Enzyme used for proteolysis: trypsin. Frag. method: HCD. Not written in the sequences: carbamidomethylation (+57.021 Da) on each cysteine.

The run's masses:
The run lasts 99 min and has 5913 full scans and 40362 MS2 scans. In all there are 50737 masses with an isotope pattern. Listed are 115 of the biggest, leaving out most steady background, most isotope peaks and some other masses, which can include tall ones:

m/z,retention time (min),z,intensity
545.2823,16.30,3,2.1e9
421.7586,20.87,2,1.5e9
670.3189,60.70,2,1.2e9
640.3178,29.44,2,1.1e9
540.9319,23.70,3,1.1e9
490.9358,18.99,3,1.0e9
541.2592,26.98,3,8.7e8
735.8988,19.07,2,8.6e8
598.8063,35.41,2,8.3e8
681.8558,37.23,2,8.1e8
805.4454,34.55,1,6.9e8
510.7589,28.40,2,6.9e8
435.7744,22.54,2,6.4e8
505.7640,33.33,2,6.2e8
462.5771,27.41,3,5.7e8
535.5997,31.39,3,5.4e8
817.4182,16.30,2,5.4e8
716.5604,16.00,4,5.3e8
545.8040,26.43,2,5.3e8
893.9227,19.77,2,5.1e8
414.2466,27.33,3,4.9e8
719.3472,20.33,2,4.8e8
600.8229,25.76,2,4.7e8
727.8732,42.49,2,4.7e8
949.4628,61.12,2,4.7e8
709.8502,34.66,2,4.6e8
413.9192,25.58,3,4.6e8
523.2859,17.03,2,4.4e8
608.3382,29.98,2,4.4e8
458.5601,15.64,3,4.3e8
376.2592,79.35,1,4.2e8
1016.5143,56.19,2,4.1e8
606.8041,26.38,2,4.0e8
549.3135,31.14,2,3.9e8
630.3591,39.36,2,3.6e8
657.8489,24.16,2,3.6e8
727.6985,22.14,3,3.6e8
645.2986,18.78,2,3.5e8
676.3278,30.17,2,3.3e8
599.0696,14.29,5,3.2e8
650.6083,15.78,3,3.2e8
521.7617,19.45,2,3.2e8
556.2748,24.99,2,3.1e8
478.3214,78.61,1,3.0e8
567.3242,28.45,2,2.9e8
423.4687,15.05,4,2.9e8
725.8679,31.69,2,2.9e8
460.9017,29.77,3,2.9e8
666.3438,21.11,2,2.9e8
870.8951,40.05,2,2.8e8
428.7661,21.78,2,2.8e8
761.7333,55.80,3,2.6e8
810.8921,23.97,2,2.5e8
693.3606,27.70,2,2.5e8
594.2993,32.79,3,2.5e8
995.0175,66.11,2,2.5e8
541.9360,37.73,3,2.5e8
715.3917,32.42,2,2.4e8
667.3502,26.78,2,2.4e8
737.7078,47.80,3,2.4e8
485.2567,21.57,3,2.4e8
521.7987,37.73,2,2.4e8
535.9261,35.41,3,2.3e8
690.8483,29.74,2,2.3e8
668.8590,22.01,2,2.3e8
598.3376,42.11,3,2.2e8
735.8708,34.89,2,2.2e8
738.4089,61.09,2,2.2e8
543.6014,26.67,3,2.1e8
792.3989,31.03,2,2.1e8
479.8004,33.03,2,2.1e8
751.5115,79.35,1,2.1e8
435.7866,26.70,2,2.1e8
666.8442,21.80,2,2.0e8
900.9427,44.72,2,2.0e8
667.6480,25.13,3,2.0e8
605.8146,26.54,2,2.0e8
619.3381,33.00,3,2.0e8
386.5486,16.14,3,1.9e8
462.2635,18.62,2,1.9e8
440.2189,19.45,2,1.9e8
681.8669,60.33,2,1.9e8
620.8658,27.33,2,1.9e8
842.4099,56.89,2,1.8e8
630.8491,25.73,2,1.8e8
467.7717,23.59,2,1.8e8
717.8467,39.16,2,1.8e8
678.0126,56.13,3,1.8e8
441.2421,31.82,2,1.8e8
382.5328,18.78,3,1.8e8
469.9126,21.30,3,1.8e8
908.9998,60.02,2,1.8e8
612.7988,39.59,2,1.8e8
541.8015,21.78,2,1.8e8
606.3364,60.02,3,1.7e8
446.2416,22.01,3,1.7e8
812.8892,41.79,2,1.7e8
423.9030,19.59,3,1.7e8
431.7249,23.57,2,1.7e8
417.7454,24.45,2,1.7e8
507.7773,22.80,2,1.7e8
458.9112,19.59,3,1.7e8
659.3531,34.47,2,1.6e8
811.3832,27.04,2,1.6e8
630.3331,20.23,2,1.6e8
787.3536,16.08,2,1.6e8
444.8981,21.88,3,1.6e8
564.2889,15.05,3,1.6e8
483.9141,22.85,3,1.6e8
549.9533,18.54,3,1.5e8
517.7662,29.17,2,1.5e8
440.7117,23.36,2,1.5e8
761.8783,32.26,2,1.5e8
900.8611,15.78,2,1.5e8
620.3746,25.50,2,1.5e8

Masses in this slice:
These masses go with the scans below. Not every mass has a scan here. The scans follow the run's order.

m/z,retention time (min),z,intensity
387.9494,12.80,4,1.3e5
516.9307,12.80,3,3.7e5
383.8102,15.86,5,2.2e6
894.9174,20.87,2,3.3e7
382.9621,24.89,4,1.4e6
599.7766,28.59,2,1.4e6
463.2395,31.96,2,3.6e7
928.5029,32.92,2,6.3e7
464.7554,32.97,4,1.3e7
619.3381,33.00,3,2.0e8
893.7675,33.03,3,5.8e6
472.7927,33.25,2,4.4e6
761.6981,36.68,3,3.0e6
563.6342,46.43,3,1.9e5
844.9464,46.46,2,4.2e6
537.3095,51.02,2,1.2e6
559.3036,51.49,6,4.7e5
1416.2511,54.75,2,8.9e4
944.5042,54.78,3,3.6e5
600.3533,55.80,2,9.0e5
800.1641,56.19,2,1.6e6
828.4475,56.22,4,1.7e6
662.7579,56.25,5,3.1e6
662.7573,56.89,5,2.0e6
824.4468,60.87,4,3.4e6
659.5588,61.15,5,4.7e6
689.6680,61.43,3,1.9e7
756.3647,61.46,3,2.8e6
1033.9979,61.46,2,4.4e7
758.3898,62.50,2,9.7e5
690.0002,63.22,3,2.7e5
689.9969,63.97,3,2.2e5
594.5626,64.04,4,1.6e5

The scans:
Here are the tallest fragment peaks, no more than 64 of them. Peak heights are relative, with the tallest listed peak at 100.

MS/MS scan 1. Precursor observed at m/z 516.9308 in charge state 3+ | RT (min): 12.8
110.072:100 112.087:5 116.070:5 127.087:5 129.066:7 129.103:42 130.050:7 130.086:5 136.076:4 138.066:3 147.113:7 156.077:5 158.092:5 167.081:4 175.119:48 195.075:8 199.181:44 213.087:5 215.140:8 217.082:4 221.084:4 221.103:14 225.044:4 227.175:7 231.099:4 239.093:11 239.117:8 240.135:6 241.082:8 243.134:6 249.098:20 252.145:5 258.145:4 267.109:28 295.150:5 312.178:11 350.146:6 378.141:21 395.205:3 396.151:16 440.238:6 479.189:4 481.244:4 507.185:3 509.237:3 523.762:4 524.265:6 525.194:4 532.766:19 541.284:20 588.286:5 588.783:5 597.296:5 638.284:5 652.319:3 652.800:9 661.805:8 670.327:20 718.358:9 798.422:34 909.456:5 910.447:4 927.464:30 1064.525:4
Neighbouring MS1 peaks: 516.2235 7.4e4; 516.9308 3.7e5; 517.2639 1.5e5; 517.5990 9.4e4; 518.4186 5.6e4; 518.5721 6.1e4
Annotation: 175.119: y1, 312.178: y2, 440.238: y3, 541.284: y4, 670.327: y5, 798.422: y6, 927.464: y7, 1064.525: y8, 532.766: y8 2+, 661.805: y10 2+, 227.175: b2, 158.092: y1-NH3, 295.150: y2-NH3, 652.319: y5-H2O, 909.456: y7-H2O, 910.447: y7-NH3, 523.762: y8-H2O 2+, 588.286: y9-H2O 2+, 652.800: y10-H2O 2+, 199.181: a2, 213.087: internal ET-H2O, 215.140: internal LE-CO, 231.099: internal ET, 240.135: internal EK-H2O, 243.134: internal LE, 249.098: internal EH-H2O, 258.145: internal EK, 267.109: internal EH, 378.141: internal EEH-H2O, 395.205: internal HEK, 396.151: internal EEH, 509.237: internal LEEH, 525.194: internal EEHE, 110.072: imm H, 112.087: imm R-NH3, 588.783: y9-H2O 2+ 13C
Likeliest peptide: LLEEHEKETQHR
Confidence: very strong, 99%

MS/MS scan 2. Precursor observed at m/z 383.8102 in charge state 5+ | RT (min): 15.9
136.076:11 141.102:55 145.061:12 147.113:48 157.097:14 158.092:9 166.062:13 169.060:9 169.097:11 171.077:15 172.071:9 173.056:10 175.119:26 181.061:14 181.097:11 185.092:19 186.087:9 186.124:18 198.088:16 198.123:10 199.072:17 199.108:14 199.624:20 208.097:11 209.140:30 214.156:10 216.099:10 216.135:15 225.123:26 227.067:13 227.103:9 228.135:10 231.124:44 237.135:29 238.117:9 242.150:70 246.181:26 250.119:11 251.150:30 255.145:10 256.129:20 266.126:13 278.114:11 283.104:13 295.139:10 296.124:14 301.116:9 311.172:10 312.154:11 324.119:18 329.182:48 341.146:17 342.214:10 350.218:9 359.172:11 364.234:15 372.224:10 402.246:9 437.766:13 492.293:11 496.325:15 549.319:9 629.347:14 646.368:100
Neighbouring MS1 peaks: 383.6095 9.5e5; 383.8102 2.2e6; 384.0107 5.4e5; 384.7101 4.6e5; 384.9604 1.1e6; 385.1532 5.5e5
Annotation: 147.113: y1, 246.181: y2, 496.325: y4, 437.766: y7 2+, 242.150: b2, 329.182: b3, 225.123: b2-NH3, 311.172: b3-H2O, 312.154: b3-NH3, 214.156: a2, 301.116: internal DGQ, 350.218: internal IHV, 364.234: internal IIH, 492.293: internal HQII
Likeliest peptide: LQSPEDGQGKHQIIHVK at M+1
Confidence: strong, 85%

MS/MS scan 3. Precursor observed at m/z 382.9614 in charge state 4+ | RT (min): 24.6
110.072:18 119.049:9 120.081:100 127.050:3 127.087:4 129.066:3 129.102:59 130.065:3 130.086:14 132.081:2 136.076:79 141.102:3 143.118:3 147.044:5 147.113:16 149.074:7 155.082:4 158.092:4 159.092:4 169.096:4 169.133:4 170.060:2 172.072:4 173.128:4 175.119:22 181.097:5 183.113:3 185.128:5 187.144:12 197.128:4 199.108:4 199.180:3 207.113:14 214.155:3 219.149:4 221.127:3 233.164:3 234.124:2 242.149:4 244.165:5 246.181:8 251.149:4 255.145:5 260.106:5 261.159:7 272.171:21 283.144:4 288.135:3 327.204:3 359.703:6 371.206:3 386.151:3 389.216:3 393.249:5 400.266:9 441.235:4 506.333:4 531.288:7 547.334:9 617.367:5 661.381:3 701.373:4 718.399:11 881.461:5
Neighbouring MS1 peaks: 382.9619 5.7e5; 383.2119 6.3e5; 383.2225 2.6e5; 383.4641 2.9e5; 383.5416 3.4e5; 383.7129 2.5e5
Annotation: 175.119: y1, 272.171: y2, 400.266: y3, 547.334: y4, 183.113: y4 3+, 661.381: y5, 718.399: y6, 359.703: y6 2+, 881.461: y7, 441.235: y7 2+, 158.092: y1-NH3, 255.145: y2-NH3, 701.373: y6-NH3, 197.128: b2-H2O, 242.149: b5-H2O 2+, 187.144: a2, 172.072: internal GN, 120.081: imm F, 136.076: imm Y
Likeliest peptide: TLKGTFYGNFKPR
Confidence: very strong, 99%

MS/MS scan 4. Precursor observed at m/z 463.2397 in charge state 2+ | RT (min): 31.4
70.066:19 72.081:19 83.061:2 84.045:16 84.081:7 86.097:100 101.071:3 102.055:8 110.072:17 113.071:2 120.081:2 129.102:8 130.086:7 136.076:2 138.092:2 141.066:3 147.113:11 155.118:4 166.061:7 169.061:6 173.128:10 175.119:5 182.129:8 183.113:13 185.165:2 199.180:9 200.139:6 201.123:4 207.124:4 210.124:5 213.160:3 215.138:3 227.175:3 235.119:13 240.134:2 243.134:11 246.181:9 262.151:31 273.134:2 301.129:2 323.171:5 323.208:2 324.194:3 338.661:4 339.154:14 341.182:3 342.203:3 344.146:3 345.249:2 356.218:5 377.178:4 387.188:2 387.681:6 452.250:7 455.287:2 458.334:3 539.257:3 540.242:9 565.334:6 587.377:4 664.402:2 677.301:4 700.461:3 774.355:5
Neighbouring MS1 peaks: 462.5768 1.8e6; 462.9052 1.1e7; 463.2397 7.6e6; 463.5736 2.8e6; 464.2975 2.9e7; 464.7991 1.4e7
Annotation: 175.119: y1, 262.151: y2, 377.178: y3, 540.242: y4, 240.134: b2-H2O, 84.045: imm E-H2O, 84.081: imm K-NH3, 102.055: imm E, 136.076: imm Y
Likeliest peptide: KEKYDSR
Confidence: moderate, 70%

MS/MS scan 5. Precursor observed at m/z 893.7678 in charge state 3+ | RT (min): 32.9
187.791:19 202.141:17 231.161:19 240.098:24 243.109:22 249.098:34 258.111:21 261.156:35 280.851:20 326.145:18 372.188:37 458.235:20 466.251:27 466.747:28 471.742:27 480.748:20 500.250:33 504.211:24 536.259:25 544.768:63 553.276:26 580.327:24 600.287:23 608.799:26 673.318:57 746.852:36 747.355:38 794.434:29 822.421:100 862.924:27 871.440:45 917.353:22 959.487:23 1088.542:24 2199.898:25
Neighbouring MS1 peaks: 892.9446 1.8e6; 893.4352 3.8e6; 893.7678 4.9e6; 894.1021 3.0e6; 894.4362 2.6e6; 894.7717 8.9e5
Annotation: 261.156: y3, 580.327: b4, 822.421: b7, 959.487: b8, 1088.542: b9, 544.768: b9 2+, 608.799: b10 2+, 673.318: b11 2+, 746.852: b12 2+, 372.188: y4-NH3, 500.250: y5-NH3, 536.259: b9-NH3 2+, 600.287: b10-NH3 2+, 794.434: a7, 240.098: internal EQ-H2O, 243.109: internal AGN, 258.111: internal EQ, 747.355: b12 2+ 13C
Likeliest peptide: RFYLAGNHEQEFLQYQHQQGGK at M+1
Confidence: strong, 90%

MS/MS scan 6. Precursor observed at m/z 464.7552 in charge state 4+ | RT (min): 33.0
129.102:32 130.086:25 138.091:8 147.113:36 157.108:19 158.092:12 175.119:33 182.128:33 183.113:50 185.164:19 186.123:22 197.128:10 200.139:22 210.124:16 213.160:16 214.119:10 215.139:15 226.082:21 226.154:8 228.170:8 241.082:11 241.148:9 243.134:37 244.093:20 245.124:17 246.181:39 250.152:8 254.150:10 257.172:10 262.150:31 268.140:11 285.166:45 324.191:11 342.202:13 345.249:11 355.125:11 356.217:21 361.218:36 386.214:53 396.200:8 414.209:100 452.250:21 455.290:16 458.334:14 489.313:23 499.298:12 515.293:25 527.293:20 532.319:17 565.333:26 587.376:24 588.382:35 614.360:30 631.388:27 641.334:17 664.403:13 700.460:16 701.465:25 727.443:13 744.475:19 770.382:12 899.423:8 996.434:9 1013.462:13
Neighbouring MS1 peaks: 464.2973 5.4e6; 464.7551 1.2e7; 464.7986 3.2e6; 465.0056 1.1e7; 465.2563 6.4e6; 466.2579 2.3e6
Annotation: 175.119: y1, 262.150: y2, 361.218: y3, 532.319: y4, 631.388: y5, 744.475: y6, 285.166: b2, 414.209: b3, 527.293: b4, 641.334: b5, 770.382: b6, 899.423: b7, 1013.462: b8, 157.108: y1-H2O, 158.092: y1-NH3, 245.124: y2-NH3, 515.293: y4-NH3, 614.360: y5-NH3, 727.443: y6-NH3, 268.140: b2-NH3, 396.200: b3-H2O, 996.434: b8-NH3, 257.172: a2, 386.214: a3, 499.298: a4, 185.164: internal VI-CO, 186.123: internal NV-CO, 213.160: internal VI, 214.119: internal NV, 215.139: internal EI-CO, 226.082: internal NE-H2O, 243.134: internal EI, 244.093: internal NE
Likeliest peptide: RQEINEENVIVK[+43.0058]VSR
Confidence: strong, 90%

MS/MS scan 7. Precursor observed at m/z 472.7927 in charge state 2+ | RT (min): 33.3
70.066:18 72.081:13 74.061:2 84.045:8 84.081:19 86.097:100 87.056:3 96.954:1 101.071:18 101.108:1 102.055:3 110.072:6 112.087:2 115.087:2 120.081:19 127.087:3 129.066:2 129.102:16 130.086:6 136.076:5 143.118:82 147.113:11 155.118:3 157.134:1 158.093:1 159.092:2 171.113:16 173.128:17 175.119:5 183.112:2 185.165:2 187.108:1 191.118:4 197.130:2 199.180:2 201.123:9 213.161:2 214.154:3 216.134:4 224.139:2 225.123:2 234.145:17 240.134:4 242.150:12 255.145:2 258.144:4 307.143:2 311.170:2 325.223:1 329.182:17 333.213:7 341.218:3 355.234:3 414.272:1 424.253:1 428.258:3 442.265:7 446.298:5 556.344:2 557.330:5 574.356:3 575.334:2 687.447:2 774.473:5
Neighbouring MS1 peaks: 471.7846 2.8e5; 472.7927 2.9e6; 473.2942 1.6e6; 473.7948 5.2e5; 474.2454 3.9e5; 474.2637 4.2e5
Annotation: 147.113: y1, 234.145: y2, 333.213: y3, 446.298: y4, 574.356: y5, 774.473: y7, 171.113: b2, 258.144: b3, 129.102: y1-H2O, 130.086: y1-NH3, 216.134: y2-H2O, 556.344: y5-H2O, 557.330: y5-NH3, 240.134: b3-H2O, 143.118: a2, 173.128: internal LS-CO, 183.112: internal LS-H2O, 185.165: internal LV-CO, 187.108: internal VS, 201.123: internal LS, 213.161: internal LV, 214.154: internal LQ-CO, 242.150: internal LQ, 311.170: internal SLQ-H2O, 329.182: internal SLQ, 341.218: internal QLV, 355.234: internal LQL, 442.265: internal LSLQ, 72.081: imm V, 84.045: imm Q-NH3, 84.081: imm K-NH3, 86.097: imm L/I, 101.071: imm Q, 101.108: imm K
Likeliest peptide: GLSLQLVSK
Confidence: very strong, 99%

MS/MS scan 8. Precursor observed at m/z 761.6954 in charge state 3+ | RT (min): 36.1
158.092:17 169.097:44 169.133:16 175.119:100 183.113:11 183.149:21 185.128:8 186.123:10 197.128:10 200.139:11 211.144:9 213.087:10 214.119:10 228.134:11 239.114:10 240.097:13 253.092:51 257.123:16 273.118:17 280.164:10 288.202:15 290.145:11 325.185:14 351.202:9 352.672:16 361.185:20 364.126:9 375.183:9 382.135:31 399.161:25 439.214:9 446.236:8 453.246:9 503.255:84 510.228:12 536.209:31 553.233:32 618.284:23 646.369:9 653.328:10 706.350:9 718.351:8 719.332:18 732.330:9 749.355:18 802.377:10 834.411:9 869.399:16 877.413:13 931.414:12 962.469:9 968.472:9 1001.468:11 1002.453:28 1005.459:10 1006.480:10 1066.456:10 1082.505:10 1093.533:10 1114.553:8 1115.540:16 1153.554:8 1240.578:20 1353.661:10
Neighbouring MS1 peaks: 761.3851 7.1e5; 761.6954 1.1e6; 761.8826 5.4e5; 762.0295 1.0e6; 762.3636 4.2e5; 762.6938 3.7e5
Annotation: 175.119: y1, 290.145: y2, 446.236: y4, 503.255: y5, 618.284: y6, 719.332: y7, 1066.456: y10, 253.092: b2, 749.355: b6, 375.183: b6 2+, 877.413: b7, 439.214: b7 2+, 1005.459: b8, 158.092: y1-NH3, 273.118: y2-NH3, 931.414: y9-CH4SO, 1002.453: y10-CH4SO, 732.330: b6-NH3, 214.119: internal GGV
Likeliest peptide: DHDK[+43.0058]PIQQVIAEM[+15.9949]TDGGVDR
Confidence: strong, 85%

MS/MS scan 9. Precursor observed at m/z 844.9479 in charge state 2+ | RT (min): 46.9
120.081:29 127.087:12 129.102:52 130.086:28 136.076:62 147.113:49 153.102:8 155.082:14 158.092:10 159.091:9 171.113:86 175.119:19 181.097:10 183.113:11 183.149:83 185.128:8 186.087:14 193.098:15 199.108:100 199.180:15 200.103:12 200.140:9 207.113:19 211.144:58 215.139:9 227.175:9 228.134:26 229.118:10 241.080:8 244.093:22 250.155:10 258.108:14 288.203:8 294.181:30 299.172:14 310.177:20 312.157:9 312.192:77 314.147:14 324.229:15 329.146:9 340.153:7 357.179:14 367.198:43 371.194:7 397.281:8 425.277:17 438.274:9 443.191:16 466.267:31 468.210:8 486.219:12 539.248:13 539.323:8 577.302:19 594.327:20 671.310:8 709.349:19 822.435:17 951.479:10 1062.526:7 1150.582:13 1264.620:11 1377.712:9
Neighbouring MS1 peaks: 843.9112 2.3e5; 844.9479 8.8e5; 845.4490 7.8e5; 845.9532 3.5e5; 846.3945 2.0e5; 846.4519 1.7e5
Annotation: 147.113: y1, 310.177: y2, 367.198: y3, 466.267: y4, 594.327: y5, 709.349: y6, 822.435: y7, 951.479: y8, 1150.582: y10, 1264.620: y11, 1377.712: y12, 199.108: b2, 312.192: b3, 425.277: b4, 539.323: b5, 129.102: y1-H2O, 130.086: y1-NH3, 577.302: y5-NH3, 181.097: b2-H2O, 294.181: b3-H2O, 171.113: a2, 397.281: a4, 158.092: internal NA-CO, 183.149: internal PI-CO, 186.087: internal NA, 199.180: internal IL-CO, 200.103: internal AQ, 200.140: internal LN-CO, 211.144: internal PI, 227.175: internal IL, 228.134: internal LN, 229.118: internal LD, 244.093: internal DQ, 258.108: internal QE, 299.172: internal LNA, 314.147: internal NAQ, 324.229: internal PIL, 329.146: internal AQE, 357.179: internal LDQ, 371.194: internal QEL, 438.274: internal PILN, 443.191: internal NAQE, 486.219: internal QELD, 136.076: imm Y
Likeliest peptide: TPILNAQELDQVGYK
Confidence: very strong, 99%

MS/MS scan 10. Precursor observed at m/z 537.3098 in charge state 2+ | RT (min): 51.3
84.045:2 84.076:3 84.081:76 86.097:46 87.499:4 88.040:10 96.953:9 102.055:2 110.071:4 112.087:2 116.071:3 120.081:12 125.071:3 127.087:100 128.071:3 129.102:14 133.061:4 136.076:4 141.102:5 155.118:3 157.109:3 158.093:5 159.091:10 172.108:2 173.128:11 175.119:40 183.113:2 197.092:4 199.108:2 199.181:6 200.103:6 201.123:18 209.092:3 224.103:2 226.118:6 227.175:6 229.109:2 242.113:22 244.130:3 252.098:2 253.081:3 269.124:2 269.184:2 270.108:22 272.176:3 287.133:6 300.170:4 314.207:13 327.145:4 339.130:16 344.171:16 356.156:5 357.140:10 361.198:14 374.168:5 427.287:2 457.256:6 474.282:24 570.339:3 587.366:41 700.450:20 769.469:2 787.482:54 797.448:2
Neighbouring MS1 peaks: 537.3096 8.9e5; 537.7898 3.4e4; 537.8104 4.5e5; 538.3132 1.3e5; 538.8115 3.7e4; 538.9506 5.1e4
Annotation: 175.119: y1, 361.198: y2, 474.282: y3, 587.366: y4, 700.450: y5, 787.482: y6, 287.133: b2, 374.168: b3, 244.130: b4 2+, 157.109: y1-H2O, 158.093: y1-NH3, 344.171: y2-NH3, 457.256: y3-NH3, 570.339: y4-NH3, 769.469: y6-H2O, 269.124: b2-H2O, 270.108: b2-NH3, 356.156: b3-H2O, 357.140: b3-NH3, 88.040: a1, 173.128: internal SI-CO, 183.113: internal SI-H2O, 199.181: internal II-CO, 201.123: internal SI, 227.175: internal II, 272.176: internal LW-CO, 300.170: internal LW, 314.207: internal SII, 86.097: imm L/I, 112.087: imm R-NH3, 159.091: imm W
Likeliest peptide: DK[+43.0058]SIILWR
Confidence: moderate, 70%
Other contenders: [+43.0058]-DKSIILWR (very weak, 15%)

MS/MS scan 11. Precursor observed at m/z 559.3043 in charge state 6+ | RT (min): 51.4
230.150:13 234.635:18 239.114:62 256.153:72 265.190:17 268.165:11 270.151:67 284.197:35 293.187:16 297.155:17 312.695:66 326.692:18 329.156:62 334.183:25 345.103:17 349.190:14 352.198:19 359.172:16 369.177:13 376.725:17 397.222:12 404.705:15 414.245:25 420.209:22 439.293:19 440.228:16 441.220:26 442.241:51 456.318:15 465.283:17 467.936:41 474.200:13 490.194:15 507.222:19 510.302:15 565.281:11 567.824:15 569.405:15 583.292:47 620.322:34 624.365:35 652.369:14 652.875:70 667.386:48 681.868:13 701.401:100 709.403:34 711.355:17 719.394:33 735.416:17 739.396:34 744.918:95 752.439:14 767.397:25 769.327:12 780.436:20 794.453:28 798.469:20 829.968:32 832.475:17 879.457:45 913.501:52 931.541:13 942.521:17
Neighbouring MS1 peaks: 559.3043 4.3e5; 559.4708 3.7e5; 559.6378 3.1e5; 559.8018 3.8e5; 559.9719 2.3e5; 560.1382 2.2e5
Annotation: -
Likeliest peptide: unassigned

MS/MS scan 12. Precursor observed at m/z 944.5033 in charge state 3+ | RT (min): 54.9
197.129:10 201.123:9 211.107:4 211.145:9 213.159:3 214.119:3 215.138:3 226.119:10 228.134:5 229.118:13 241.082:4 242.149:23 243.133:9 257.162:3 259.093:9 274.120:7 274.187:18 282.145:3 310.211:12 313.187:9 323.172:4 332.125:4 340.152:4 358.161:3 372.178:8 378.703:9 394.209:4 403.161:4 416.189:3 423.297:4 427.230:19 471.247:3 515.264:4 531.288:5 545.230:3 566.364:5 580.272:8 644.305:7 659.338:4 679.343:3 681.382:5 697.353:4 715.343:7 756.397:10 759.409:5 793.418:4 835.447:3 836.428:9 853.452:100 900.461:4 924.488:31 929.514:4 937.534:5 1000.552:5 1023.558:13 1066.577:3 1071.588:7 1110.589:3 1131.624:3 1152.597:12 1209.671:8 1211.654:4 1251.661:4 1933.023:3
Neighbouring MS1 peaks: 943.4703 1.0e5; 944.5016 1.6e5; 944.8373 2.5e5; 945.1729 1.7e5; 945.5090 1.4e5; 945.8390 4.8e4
Annotation: 274.187: y2, 531.288: y5, 659.338: y6, 756.397: y7, 378.703: y7 2+, 853.452: y8, 427.230: y8 2+, 924.488: y9, 1023.558: y10, 1152.597: y11, 1251.661: y12, 242.149: b3, 515.264: b5, 644.305: b6, 715.343: b7, 900.461: b9, 1110.589: b11, 1209.671: b12, 257.162: y2-NH3, 835.447: y8-H2O, 836.428: y8-NH3, 201.123: internal EV-CO, 211.107: internal EV-H2O, 211.145: internal PL, 213.159: internal LV, 215.138: internal IE-CO, 226.119: internal PQ, 229.118: internal EV, 241.082: internal EE-H2O, 243.133: internal IE, 259.093: internal EE, 274.120: internal SW, 310.211: internal PLV, 323.172: internal PPQ, 340.152: internal EEV-H2O, 358.161: internal EEV, 372.178: internal IEE, 394.209: internal APPQ, 403.161: internal SWE, 423.297: internal PLVI, 471.247: internal VIEE, 580.272: internal PPQAGE, 681.382: internal PLVIEE
Likeliest peptide: AAVSWEAGKPLVIEEVEVAPPQAGEVR
Confidence: very strong, 99%

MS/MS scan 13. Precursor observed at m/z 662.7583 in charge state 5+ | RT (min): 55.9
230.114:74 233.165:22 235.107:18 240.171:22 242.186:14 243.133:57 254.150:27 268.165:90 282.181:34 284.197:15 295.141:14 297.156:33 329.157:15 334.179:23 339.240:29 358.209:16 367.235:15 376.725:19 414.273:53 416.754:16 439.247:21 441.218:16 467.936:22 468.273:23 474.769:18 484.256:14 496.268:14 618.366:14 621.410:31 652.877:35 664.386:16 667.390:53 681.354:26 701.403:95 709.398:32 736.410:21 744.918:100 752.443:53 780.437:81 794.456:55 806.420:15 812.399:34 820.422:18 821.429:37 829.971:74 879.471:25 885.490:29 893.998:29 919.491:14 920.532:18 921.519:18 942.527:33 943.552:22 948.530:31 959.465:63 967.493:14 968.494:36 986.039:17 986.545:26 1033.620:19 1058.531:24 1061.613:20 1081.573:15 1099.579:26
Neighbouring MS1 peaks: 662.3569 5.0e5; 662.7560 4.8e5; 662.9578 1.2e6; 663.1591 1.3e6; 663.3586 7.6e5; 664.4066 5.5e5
Annotation: 441.218: y3, 667.390: y5, 879.471: y7, 652.877: y11 2+, 701.403: y12 2+, 467.936: y12 3+, 744.918: y13 2+, 794.456: y14 2+, 829.971: y15 2+, 893.998: y16 2+, 942.527: y17 2+, 986.039: y18 2+, 329.157: b3, 709.398: b7, 780.437: b8, 439.247: b9 2+, 948.530: b10, 474.769: b10 2+, 1061.613: b11, 919.491: b27 3+, 736.410: y13-NH3 2+, 885.490: y16-NH3 2+, 752.443: a8, 920.532: a10, 1033.620: a11, 268.165: internal PLG, 282.181: internal PAL, 297.156: internal PQA, 367.235: internal PGLV, 468.273: y12 3+ 13C, 986.545: y18 2+ 13C
Likeliest peptide: GDRLPLGAPALMM[+15.9949]SPQAVSPGLVRPDLLHER
Confidence: weak, 50%
Other contenders: GDRLPLGAPALM[+15.9949]MSPQAVSPGLVRPDLLHER (weak, 45%)

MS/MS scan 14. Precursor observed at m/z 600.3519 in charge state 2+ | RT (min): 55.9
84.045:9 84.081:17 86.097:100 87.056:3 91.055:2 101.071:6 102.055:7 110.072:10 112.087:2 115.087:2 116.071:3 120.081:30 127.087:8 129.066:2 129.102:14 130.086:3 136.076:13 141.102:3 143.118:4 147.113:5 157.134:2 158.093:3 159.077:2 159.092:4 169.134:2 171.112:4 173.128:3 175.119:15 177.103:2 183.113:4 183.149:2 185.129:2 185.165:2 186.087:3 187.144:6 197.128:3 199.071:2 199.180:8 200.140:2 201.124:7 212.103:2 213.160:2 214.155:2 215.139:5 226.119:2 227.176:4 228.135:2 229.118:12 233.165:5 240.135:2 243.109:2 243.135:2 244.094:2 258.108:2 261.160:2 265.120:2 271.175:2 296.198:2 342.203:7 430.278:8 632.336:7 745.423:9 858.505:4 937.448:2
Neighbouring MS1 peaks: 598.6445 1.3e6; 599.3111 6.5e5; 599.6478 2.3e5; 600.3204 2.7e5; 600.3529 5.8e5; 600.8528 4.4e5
Annotation: 175.119: y1, 430.278: y4, 632.336: y6, 745.423: y7, 858.505: y8, 229.118: b2, 342.203: b3, 158.093: y1-NH3, 271.175: y2-NH3, 201.124: a2, 157.134: internal AL-CO, 185.129: internal AL, 199.180: internal LL-CO, 227.176: internal LL, 258.108: internal DAA, 86.097: imm L/I, 112.087: imm R-NH3
Likeliest peptide: LDLLLSDAALR
Confidence: very strong, 98%

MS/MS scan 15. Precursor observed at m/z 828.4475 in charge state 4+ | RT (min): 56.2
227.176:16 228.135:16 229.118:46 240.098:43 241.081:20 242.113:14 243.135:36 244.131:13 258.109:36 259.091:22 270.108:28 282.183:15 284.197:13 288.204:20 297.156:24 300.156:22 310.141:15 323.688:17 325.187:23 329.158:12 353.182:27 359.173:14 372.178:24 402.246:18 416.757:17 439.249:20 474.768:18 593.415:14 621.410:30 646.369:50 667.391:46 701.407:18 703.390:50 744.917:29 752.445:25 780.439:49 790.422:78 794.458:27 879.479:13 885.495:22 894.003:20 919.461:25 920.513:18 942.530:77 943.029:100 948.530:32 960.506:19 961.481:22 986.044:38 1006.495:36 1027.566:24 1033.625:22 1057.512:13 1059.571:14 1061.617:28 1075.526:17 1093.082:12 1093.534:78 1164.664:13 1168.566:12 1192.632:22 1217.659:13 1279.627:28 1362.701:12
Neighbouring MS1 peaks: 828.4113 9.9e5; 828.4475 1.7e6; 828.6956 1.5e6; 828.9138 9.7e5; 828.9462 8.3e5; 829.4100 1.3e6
Annotation: 667.391: y5, 879.479: y7, 701.407: y12 2+, 744.917: y13 2+, 794.458: y14 2+, 894.003: y16 2+, 942.530: y17 2+, 986.044: y18 2+, 1059.571: y19 2+, 329.158: b3, 780.439: b8, 439.249: b9 2+, 948.530: b10, 474.768: b10 2+, 1061.617: b11, 885.495: y16-NH3 2+, 1027.566: y19-CH4SO 2+, 752.445: a8, 1033.625: a11, 242.113: internal SPG, 282.183: internal PAL, 297.156: internal PQA, 943.029: y17 2+ 13C
Likeliest peptide: GDRLPLGAPALMM[+15.9949]SPQAVSPGLVRPDLLHER at M+1
Confidence: moderate, 70%
Other contenders: GDRLPLGAPALM[+15.9949]MSPQAVSPGLVRPDLLHER at M+1 (very weak, 20%)

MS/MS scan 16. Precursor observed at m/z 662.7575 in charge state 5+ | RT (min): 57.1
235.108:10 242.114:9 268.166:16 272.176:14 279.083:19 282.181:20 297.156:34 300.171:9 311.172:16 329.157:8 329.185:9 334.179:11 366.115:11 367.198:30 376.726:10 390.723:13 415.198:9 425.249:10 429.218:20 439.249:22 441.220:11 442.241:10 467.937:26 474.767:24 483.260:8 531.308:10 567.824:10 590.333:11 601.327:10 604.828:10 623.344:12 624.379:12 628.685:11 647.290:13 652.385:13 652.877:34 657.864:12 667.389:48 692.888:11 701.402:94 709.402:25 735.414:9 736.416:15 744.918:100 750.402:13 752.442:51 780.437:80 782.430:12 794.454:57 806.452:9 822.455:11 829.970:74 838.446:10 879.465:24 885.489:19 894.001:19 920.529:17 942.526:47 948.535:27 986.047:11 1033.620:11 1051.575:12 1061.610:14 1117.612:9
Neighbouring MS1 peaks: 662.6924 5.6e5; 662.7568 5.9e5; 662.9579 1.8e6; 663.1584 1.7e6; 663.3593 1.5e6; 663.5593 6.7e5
Annotation: 441.220: y3, 667.389: y5, 879.465: y7, 567.824: y9 2+, 652.877: y11 2+, 701.402: y12 2+, 467.937: y12 3+, 744.918: y13 2+, 794.454: y14 2+, 829.970: y15 2+, 894.001: y16 2+, 942.526: y17 2+, 628.685: y17 3+, 986.047: y18 2+, 329.157: b3, 442.241: b4, 652.385: b6, 709.402: b7, 780.437: b8, 390.723: b8 2+, 439.249: b9 2+, 948.535: b10, 474.767: b10 2+, 1061.610: b11, 531.308: b11 2+, 604.828: b12 2+, 1117.612: y9-NH3, 692.888: y12-NH3 2+, 885.489: y16-NH3 2+, 624.379: a6, 752.442: a8, 920.529: a10, 1033.620: a11, 242.114: internal SPG, 268.166: internal PLG, 279.083: internal M[+15.9949]M, 282.181: internal PAL, 297.156: internal PQA, 366.115: internal M[+15.9949]MS, 429.218: internal PALM[+15.9949], 483.260: internal PQAVS, 647.290: internal PALM[+15.9949]MS
Likeliest peptide: GDRLPLGAPALM[+15.9949]MSPQAVSPGLVRPDLLHER
Confidence: strong, 90%
Other contenders: GDRLPLGAPALMM[+15.9949]SPQAVSPGLVRPDLLHER (very weak, 10%)

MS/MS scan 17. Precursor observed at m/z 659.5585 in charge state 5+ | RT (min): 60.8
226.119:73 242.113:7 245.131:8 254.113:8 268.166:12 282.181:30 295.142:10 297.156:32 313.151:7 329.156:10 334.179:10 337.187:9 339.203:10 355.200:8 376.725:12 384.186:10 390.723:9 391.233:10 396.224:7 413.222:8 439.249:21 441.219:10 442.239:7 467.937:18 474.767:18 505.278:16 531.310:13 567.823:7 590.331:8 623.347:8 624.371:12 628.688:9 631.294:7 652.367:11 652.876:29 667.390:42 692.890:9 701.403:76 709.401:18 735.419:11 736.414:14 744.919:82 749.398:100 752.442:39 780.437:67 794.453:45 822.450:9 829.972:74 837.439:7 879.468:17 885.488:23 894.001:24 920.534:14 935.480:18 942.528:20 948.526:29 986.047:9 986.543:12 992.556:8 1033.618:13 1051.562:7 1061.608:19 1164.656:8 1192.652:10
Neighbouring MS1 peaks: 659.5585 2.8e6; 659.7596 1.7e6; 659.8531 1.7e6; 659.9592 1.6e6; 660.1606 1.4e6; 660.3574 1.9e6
Relative to scan 16, this peptide measures about 16.00 Da lighter. Recurring here: scan 16's y12 3+, y13 2+, y14 2+, y15 2+, y16 2+, y17 2+, y17 3+ and y18 2+.
Annotation: 441.219: y3, 667.390: y5, 879.468: y7, 567.823: y9 2+, 624.371: y10 2+, 652.876: y11 2+, 701.403: y12 2+, 467.937: y12 3+, 744.919: y13 2+, 794.453: y14 2+, 829.972: y15 2+, 894.001: y16 2+, 942.528: y17 2+, 628.688: y17 3+, 986.047: y18 2+, 1051.562: y19 2+, 329.156: b3, 442.239: b4, 709.401: b7, 355.200: b7 2+, 780.437: b8, 390.723: b8 2+, 439.249: b9 2+, 948.526: b10, 474.767: b10 2+, 1061.608: b11, 531.310: b11 2+, 1192.652: b12, 692.890: y12-NH3 2+, 885.488: y16-NH3 2+, 752.442: a8, 920.534: a10, 1033.618: a11, 1164.656: a12, 226.119: internal PQ, 242.113: internal SPG, 245.131: internal LM, 268.166: internal PLG, 282.181: internal PAL, 295.142: internal SPQ-H2O, 297.156: internal PQA, 313.151: internal SPQ, 339.203: internal PLGA, 384.186: internal SPQA, 396.224: internal PQAV, 413.222: internal PALM, 631.294: internal PALMMS, 986.543: y18 2+ 13C
Likeliest peptide: GDRLPLGAPALMMSPQAVSPGLVRPDLLHER
Confidence: very strong, 99%

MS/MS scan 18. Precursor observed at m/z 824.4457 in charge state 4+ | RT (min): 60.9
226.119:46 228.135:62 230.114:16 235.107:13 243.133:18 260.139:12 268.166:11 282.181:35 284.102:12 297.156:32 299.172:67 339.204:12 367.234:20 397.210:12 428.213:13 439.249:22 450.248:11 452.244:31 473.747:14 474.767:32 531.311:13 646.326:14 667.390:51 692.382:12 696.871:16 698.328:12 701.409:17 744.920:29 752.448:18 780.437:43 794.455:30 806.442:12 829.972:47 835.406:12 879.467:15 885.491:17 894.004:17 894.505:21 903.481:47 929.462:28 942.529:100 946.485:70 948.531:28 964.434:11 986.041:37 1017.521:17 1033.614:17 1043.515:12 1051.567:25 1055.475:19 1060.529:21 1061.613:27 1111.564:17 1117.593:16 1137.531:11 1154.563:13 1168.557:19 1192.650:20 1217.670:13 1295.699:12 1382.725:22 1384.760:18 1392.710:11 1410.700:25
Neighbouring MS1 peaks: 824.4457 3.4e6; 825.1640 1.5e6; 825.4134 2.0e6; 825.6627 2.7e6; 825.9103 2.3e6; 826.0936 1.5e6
Annotation: 667.390: y5, 879.467: y7, 701.409: y12 2+, 744.920: y13 2+, 794.455: y14 2+, 829.972: y15 2+, 894.004: y16 2+, 942.529: y17 2+, 986.041: y18 2+, 1051.567: y19 2+, 806.442: y22 3+, 780.437: b8, 439.249: b9 2+, 948.531: b10, 474.767: b10 2+, 1061.613: b11, 531.311: b11 2+, 1192.650: b12, 903.481: b18 2+, 1384.760: y12-NH3, 885.491: y16-NH3 2+, 692.382: b7-NH3, 1392.710: b14-H2O, 752.448: a8, 1033.614: a11, 226.119: internal PQ, 268.166: internal PLG, 282.181: internal PAL, 297.156: internal PQA, 299.172: internal QAV, 339.204: internal PLGA, 367.234: internal PGLV, 894.505: y16 2+ 13C
Likeliest peptide: GDRLPLGAPALMMSPQAVSPGLVRPDLLHER at M+1
Confidence: strong, 90%

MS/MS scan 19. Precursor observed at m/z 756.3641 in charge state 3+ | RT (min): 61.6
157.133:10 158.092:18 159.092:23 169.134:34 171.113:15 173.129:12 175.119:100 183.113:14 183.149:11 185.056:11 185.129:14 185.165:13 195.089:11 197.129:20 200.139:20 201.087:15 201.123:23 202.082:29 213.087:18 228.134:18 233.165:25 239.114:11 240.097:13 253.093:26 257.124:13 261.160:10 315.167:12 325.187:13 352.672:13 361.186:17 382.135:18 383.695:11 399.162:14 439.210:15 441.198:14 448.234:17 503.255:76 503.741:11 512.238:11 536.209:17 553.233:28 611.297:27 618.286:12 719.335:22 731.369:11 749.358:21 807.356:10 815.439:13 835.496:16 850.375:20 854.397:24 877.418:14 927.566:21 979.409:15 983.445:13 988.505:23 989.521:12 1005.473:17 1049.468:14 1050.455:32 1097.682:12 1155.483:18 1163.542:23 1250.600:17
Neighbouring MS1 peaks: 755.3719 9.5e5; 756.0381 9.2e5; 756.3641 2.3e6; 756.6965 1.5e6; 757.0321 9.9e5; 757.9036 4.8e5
Relative to scan 8, the neutral mass is about 15.99 Da lighter. Shared peaks include scan 8's b6, b7, b7 2+, b8, y1, y5, y6 and y7. Moved by the same mass: that scan's y10 to 1050.455.
Annotation: 175.119: y1, 503.255: y5, 618.286: y6, 719.335: y7, 850.375: y8, 979.409: y9, 1050.455: y10, 1163.542: y11, 253.093: b2, 749.358: b6, 877.418: b7, 439.210: b7 2+, 1005.473: b8, 158.092: y1-NH3
Likeliest peptide: DHDK[+43.0058]PIQQVIAEMTDGGVDR
Confidence: strong, 85%

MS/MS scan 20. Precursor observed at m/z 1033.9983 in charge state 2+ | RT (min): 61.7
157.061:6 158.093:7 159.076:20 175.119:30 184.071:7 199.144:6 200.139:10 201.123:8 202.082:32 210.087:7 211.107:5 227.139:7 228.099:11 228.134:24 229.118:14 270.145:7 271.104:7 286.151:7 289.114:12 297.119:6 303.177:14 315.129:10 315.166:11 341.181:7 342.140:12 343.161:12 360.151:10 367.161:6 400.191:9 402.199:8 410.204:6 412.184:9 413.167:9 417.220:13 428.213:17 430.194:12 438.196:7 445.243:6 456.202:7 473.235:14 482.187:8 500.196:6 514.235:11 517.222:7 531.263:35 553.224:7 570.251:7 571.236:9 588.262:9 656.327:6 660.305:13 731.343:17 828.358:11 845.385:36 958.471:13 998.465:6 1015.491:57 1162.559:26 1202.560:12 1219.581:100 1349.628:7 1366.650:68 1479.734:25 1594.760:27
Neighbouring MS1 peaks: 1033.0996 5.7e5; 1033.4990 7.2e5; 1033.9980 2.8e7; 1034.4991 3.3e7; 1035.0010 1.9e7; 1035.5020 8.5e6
Annotation: 175.119: y1, 303.177: y2, 417.220: y3, 531.263: y4, 660.305: y5, 731.343: y6, 845.385: y7, 958.471: y8, 1015.491: y9, 1162.559: y10, 1219.581: y11, 1366.650: y12, 1479.734: y13, 1594.760: y14, 159.076: b2, 360.151: b4, 473.235: b5, 588.262: b6, 158.093: y1-NH3, 286.151: y2-NH3, 400.191: y3-NH3, 514.235: y4-NH3, 828.358: y7-NH3, 1202.560: y11-NH3, 1349.628: y12-NH3, 228.099: b3-H2O, 342.140: b4-H2O, 570.251: b6-H2O, 571.236: b6-NH3, 445.243: a5, 184.071: internal SN-H2O, 200.139: internal NL-CO, 201.123: internal LD-CO, 202.082: internal SN, 228.134: internal NL, 229.118: internal LD, 271.104: internal SSN-H2O, 289.114: internal SSN, 297.119: internal NAE-H2O, 315.129: internal NAE, 315.166: internal SNL, 343.161: internal NLD, 402.199: internal SSNL, 428.213: internal INAE, 430.194: internal SNLD
Likeliest peptide: ASSNLDLFGFGINAENNQR
Confidence: very strong, 99%

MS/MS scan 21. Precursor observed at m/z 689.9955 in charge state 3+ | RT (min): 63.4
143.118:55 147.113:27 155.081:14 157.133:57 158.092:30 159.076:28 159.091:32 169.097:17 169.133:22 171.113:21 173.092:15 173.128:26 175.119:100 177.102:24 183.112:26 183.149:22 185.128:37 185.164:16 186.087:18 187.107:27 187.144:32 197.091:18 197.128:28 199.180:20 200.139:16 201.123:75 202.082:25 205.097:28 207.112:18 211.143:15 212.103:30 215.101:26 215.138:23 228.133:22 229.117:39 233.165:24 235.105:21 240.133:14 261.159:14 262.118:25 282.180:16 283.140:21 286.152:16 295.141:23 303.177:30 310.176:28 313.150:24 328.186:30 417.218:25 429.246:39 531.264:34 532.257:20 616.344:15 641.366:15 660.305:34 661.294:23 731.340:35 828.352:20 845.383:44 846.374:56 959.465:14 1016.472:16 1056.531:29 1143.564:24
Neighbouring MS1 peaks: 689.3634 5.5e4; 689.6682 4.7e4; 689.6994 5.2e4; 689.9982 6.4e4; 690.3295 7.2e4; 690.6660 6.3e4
Relative to scan 20, the neutral mass is about 0.98 Da heavier. Shared peaks include scan 20's b2, y1, y2, y3, y4, y5 and y6. Moved by the same mass: that scan's y7 to 846.374, y9 to 1016.472.
Annotation: 175.119: y1, 303.177: y2, 417.218: y3, 531.264: y4, 660.305: y5, 731.340: y6, 846.374: y7, 1016.472: y9, 159.076: b2, 158.092: y1-NH3, 286.152: y2-NH3, 828.352: y7-H2O, 262.118: internal GFG
Likeliest peptide: ASSNLDLFGFGIN[+0.9840]AENNQR
Confidence: strong, 90%

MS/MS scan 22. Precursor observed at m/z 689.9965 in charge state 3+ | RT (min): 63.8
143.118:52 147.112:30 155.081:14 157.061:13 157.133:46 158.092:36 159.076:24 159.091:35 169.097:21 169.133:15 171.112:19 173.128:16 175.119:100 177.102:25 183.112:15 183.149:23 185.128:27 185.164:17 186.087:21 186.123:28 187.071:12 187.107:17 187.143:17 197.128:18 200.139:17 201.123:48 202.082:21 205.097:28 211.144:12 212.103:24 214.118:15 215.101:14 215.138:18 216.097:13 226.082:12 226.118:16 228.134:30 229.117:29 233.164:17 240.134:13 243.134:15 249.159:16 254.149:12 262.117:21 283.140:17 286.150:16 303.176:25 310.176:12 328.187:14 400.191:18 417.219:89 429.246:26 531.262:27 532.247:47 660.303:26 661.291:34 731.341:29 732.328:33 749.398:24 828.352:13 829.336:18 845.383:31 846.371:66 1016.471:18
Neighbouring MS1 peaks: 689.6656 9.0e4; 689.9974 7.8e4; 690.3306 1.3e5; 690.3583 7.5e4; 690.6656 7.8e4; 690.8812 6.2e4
The same precursor as scan 21 and at about the same time. A modification may sit on another residue here, which would move the fragments between the two sites. The peaks in common include scan 21's b2, y1, y2, y3, y7 and y9.
Annotation: 175.119: y1, 303.176: y2, 417.219: y3, 532.247: y4, 661.291: y5, 732.328: y6, 846.371: y7, 1016.471: y9, 159.076: b2, 158.092: y1-NH3, 286.150: y2-NH3, 400.191: y3-NH3, 828.352: y7-H2O, 829.336: y7-NH3, 262.117: internal GFG
Likeliest peptide: ASSNLDLFGFGINAEN[+0.9840]NQR
Confidence: strong, 85%
Other contenders: ASSNLDLFGFGIN[+0.9840]AENNQR (very weak, 10%)

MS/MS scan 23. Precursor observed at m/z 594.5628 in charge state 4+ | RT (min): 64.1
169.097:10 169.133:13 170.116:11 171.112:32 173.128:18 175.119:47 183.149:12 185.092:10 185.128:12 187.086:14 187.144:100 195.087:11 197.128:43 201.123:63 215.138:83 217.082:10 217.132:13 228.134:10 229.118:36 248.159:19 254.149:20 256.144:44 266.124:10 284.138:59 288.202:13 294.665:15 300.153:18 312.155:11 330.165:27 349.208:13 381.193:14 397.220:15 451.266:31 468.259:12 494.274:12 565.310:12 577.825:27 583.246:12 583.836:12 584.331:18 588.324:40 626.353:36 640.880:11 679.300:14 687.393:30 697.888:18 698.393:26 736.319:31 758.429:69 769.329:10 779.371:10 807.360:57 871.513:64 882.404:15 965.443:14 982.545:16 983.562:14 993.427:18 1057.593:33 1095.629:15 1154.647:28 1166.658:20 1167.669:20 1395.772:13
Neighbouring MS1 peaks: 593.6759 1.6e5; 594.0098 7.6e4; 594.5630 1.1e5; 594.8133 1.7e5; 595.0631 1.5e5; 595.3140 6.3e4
Annotation: 175.119: y1, 288.202: y2, 451.266: y3, 588.324: y4, 294.665: y4 2+, 687.393: y5, 758.429: y6, 871.513: y7, 1057.593: y8, 1154.647: y9, 577.825: y9 2+, 626.353: y10 2+, 330.165: b3, 312.155: b3-H2O, 679.300: b6-H2O, 736.319: b7-H2O, 807.360: b8-H2O, 215.138: a2, 171.112: internal AV, 173.128: internal LS-CO, 185.128: internal LA, 195.087: internal HG, 201.123: internal LS, 217.082: internal SE, 256.144: internal PW-CO, 266.124: internal HGA, 284.138: internal PW, 381.193: internal PPW, 397.220: internal WLP, 468.259: internal AWLP, 494.274: internal WLPP, 565.310: internal PPWLA
Likeliest peptide: ELSETHGAWLPPWLAVHYLR
Confidence: very strong, 99%

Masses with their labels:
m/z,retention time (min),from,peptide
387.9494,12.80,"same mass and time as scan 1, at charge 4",LLEEHEKETQHR
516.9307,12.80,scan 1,LLEEHEKETQHR
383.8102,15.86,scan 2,LQSPEDGQGKHQIIHVK at M+1
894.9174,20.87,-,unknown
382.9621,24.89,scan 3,TLKGTFYGNFKPR
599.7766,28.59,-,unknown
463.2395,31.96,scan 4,KEKYDSR (uncertain)
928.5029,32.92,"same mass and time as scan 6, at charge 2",RQEINEENVIVK[+43.0058]VSR
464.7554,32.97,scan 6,RQEINEENVIVK[+43.0058]VSR
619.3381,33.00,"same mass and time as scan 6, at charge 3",RQEINEENVIVK[+43.0058]VSR
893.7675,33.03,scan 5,RFYLAGNHEQEFLQYQHQQGGK at M+1
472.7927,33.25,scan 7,GLSLQLVSK
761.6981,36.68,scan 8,DHDK[+43.0058]PIQQVIAEM[+15.9949]TDGGVDR
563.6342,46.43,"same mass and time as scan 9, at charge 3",TPILNAQELDQVGYK
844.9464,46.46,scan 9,TPILNAQELDQVGYK
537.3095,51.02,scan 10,DK[+43.0058]SIILWR (site uncertain)
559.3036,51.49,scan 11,unknown
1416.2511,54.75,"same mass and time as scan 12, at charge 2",AAVSWEAGKPLVIEEVEVAPPQAGEVR
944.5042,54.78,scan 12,AAVSWEAGKPLVIEEVEVAPPQAGEVR
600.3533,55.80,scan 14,LDLLLSDAALR
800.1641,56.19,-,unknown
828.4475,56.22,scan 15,GDRLPLGAPALMM[+15.9949]SPQAVSPGLVRPDLLHER at M+1 (site uncertain)
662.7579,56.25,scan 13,GDRLPLGAPALMM[+15.9949]SPQAVSPGLVRPDLLHER (site uncertain)
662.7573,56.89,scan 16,GDRLPLGAPALM[+15.9949]MSPQAVSPGLVRPDLLHER (site uncertain)
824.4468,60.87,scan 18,GDRLPLGAPALMMSPQAVSPGLVRPDLLHER at M+1
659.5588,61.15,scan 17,GDRLPLGAPALMMSPQAVSPGLVRPDLLHER
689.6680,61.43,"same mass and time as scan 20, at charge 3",ASSNLDLFGFGINAENNQR
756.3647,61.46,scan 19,DHDK[+43.0058]PIQQVIAEMTDGGVDR
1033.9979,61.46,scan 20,ASSNLDLFGFGINAENNQR
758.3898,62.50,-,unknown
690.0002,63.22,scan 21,ASSNLDLFGFGIN[+0.9840]AENNQR
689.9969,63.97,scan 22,ASSNLDLFGFGINAEN[+0.9840]NQR (site uncertain)
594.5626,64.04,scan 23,ELSETHGAWLPPWLAVHYLR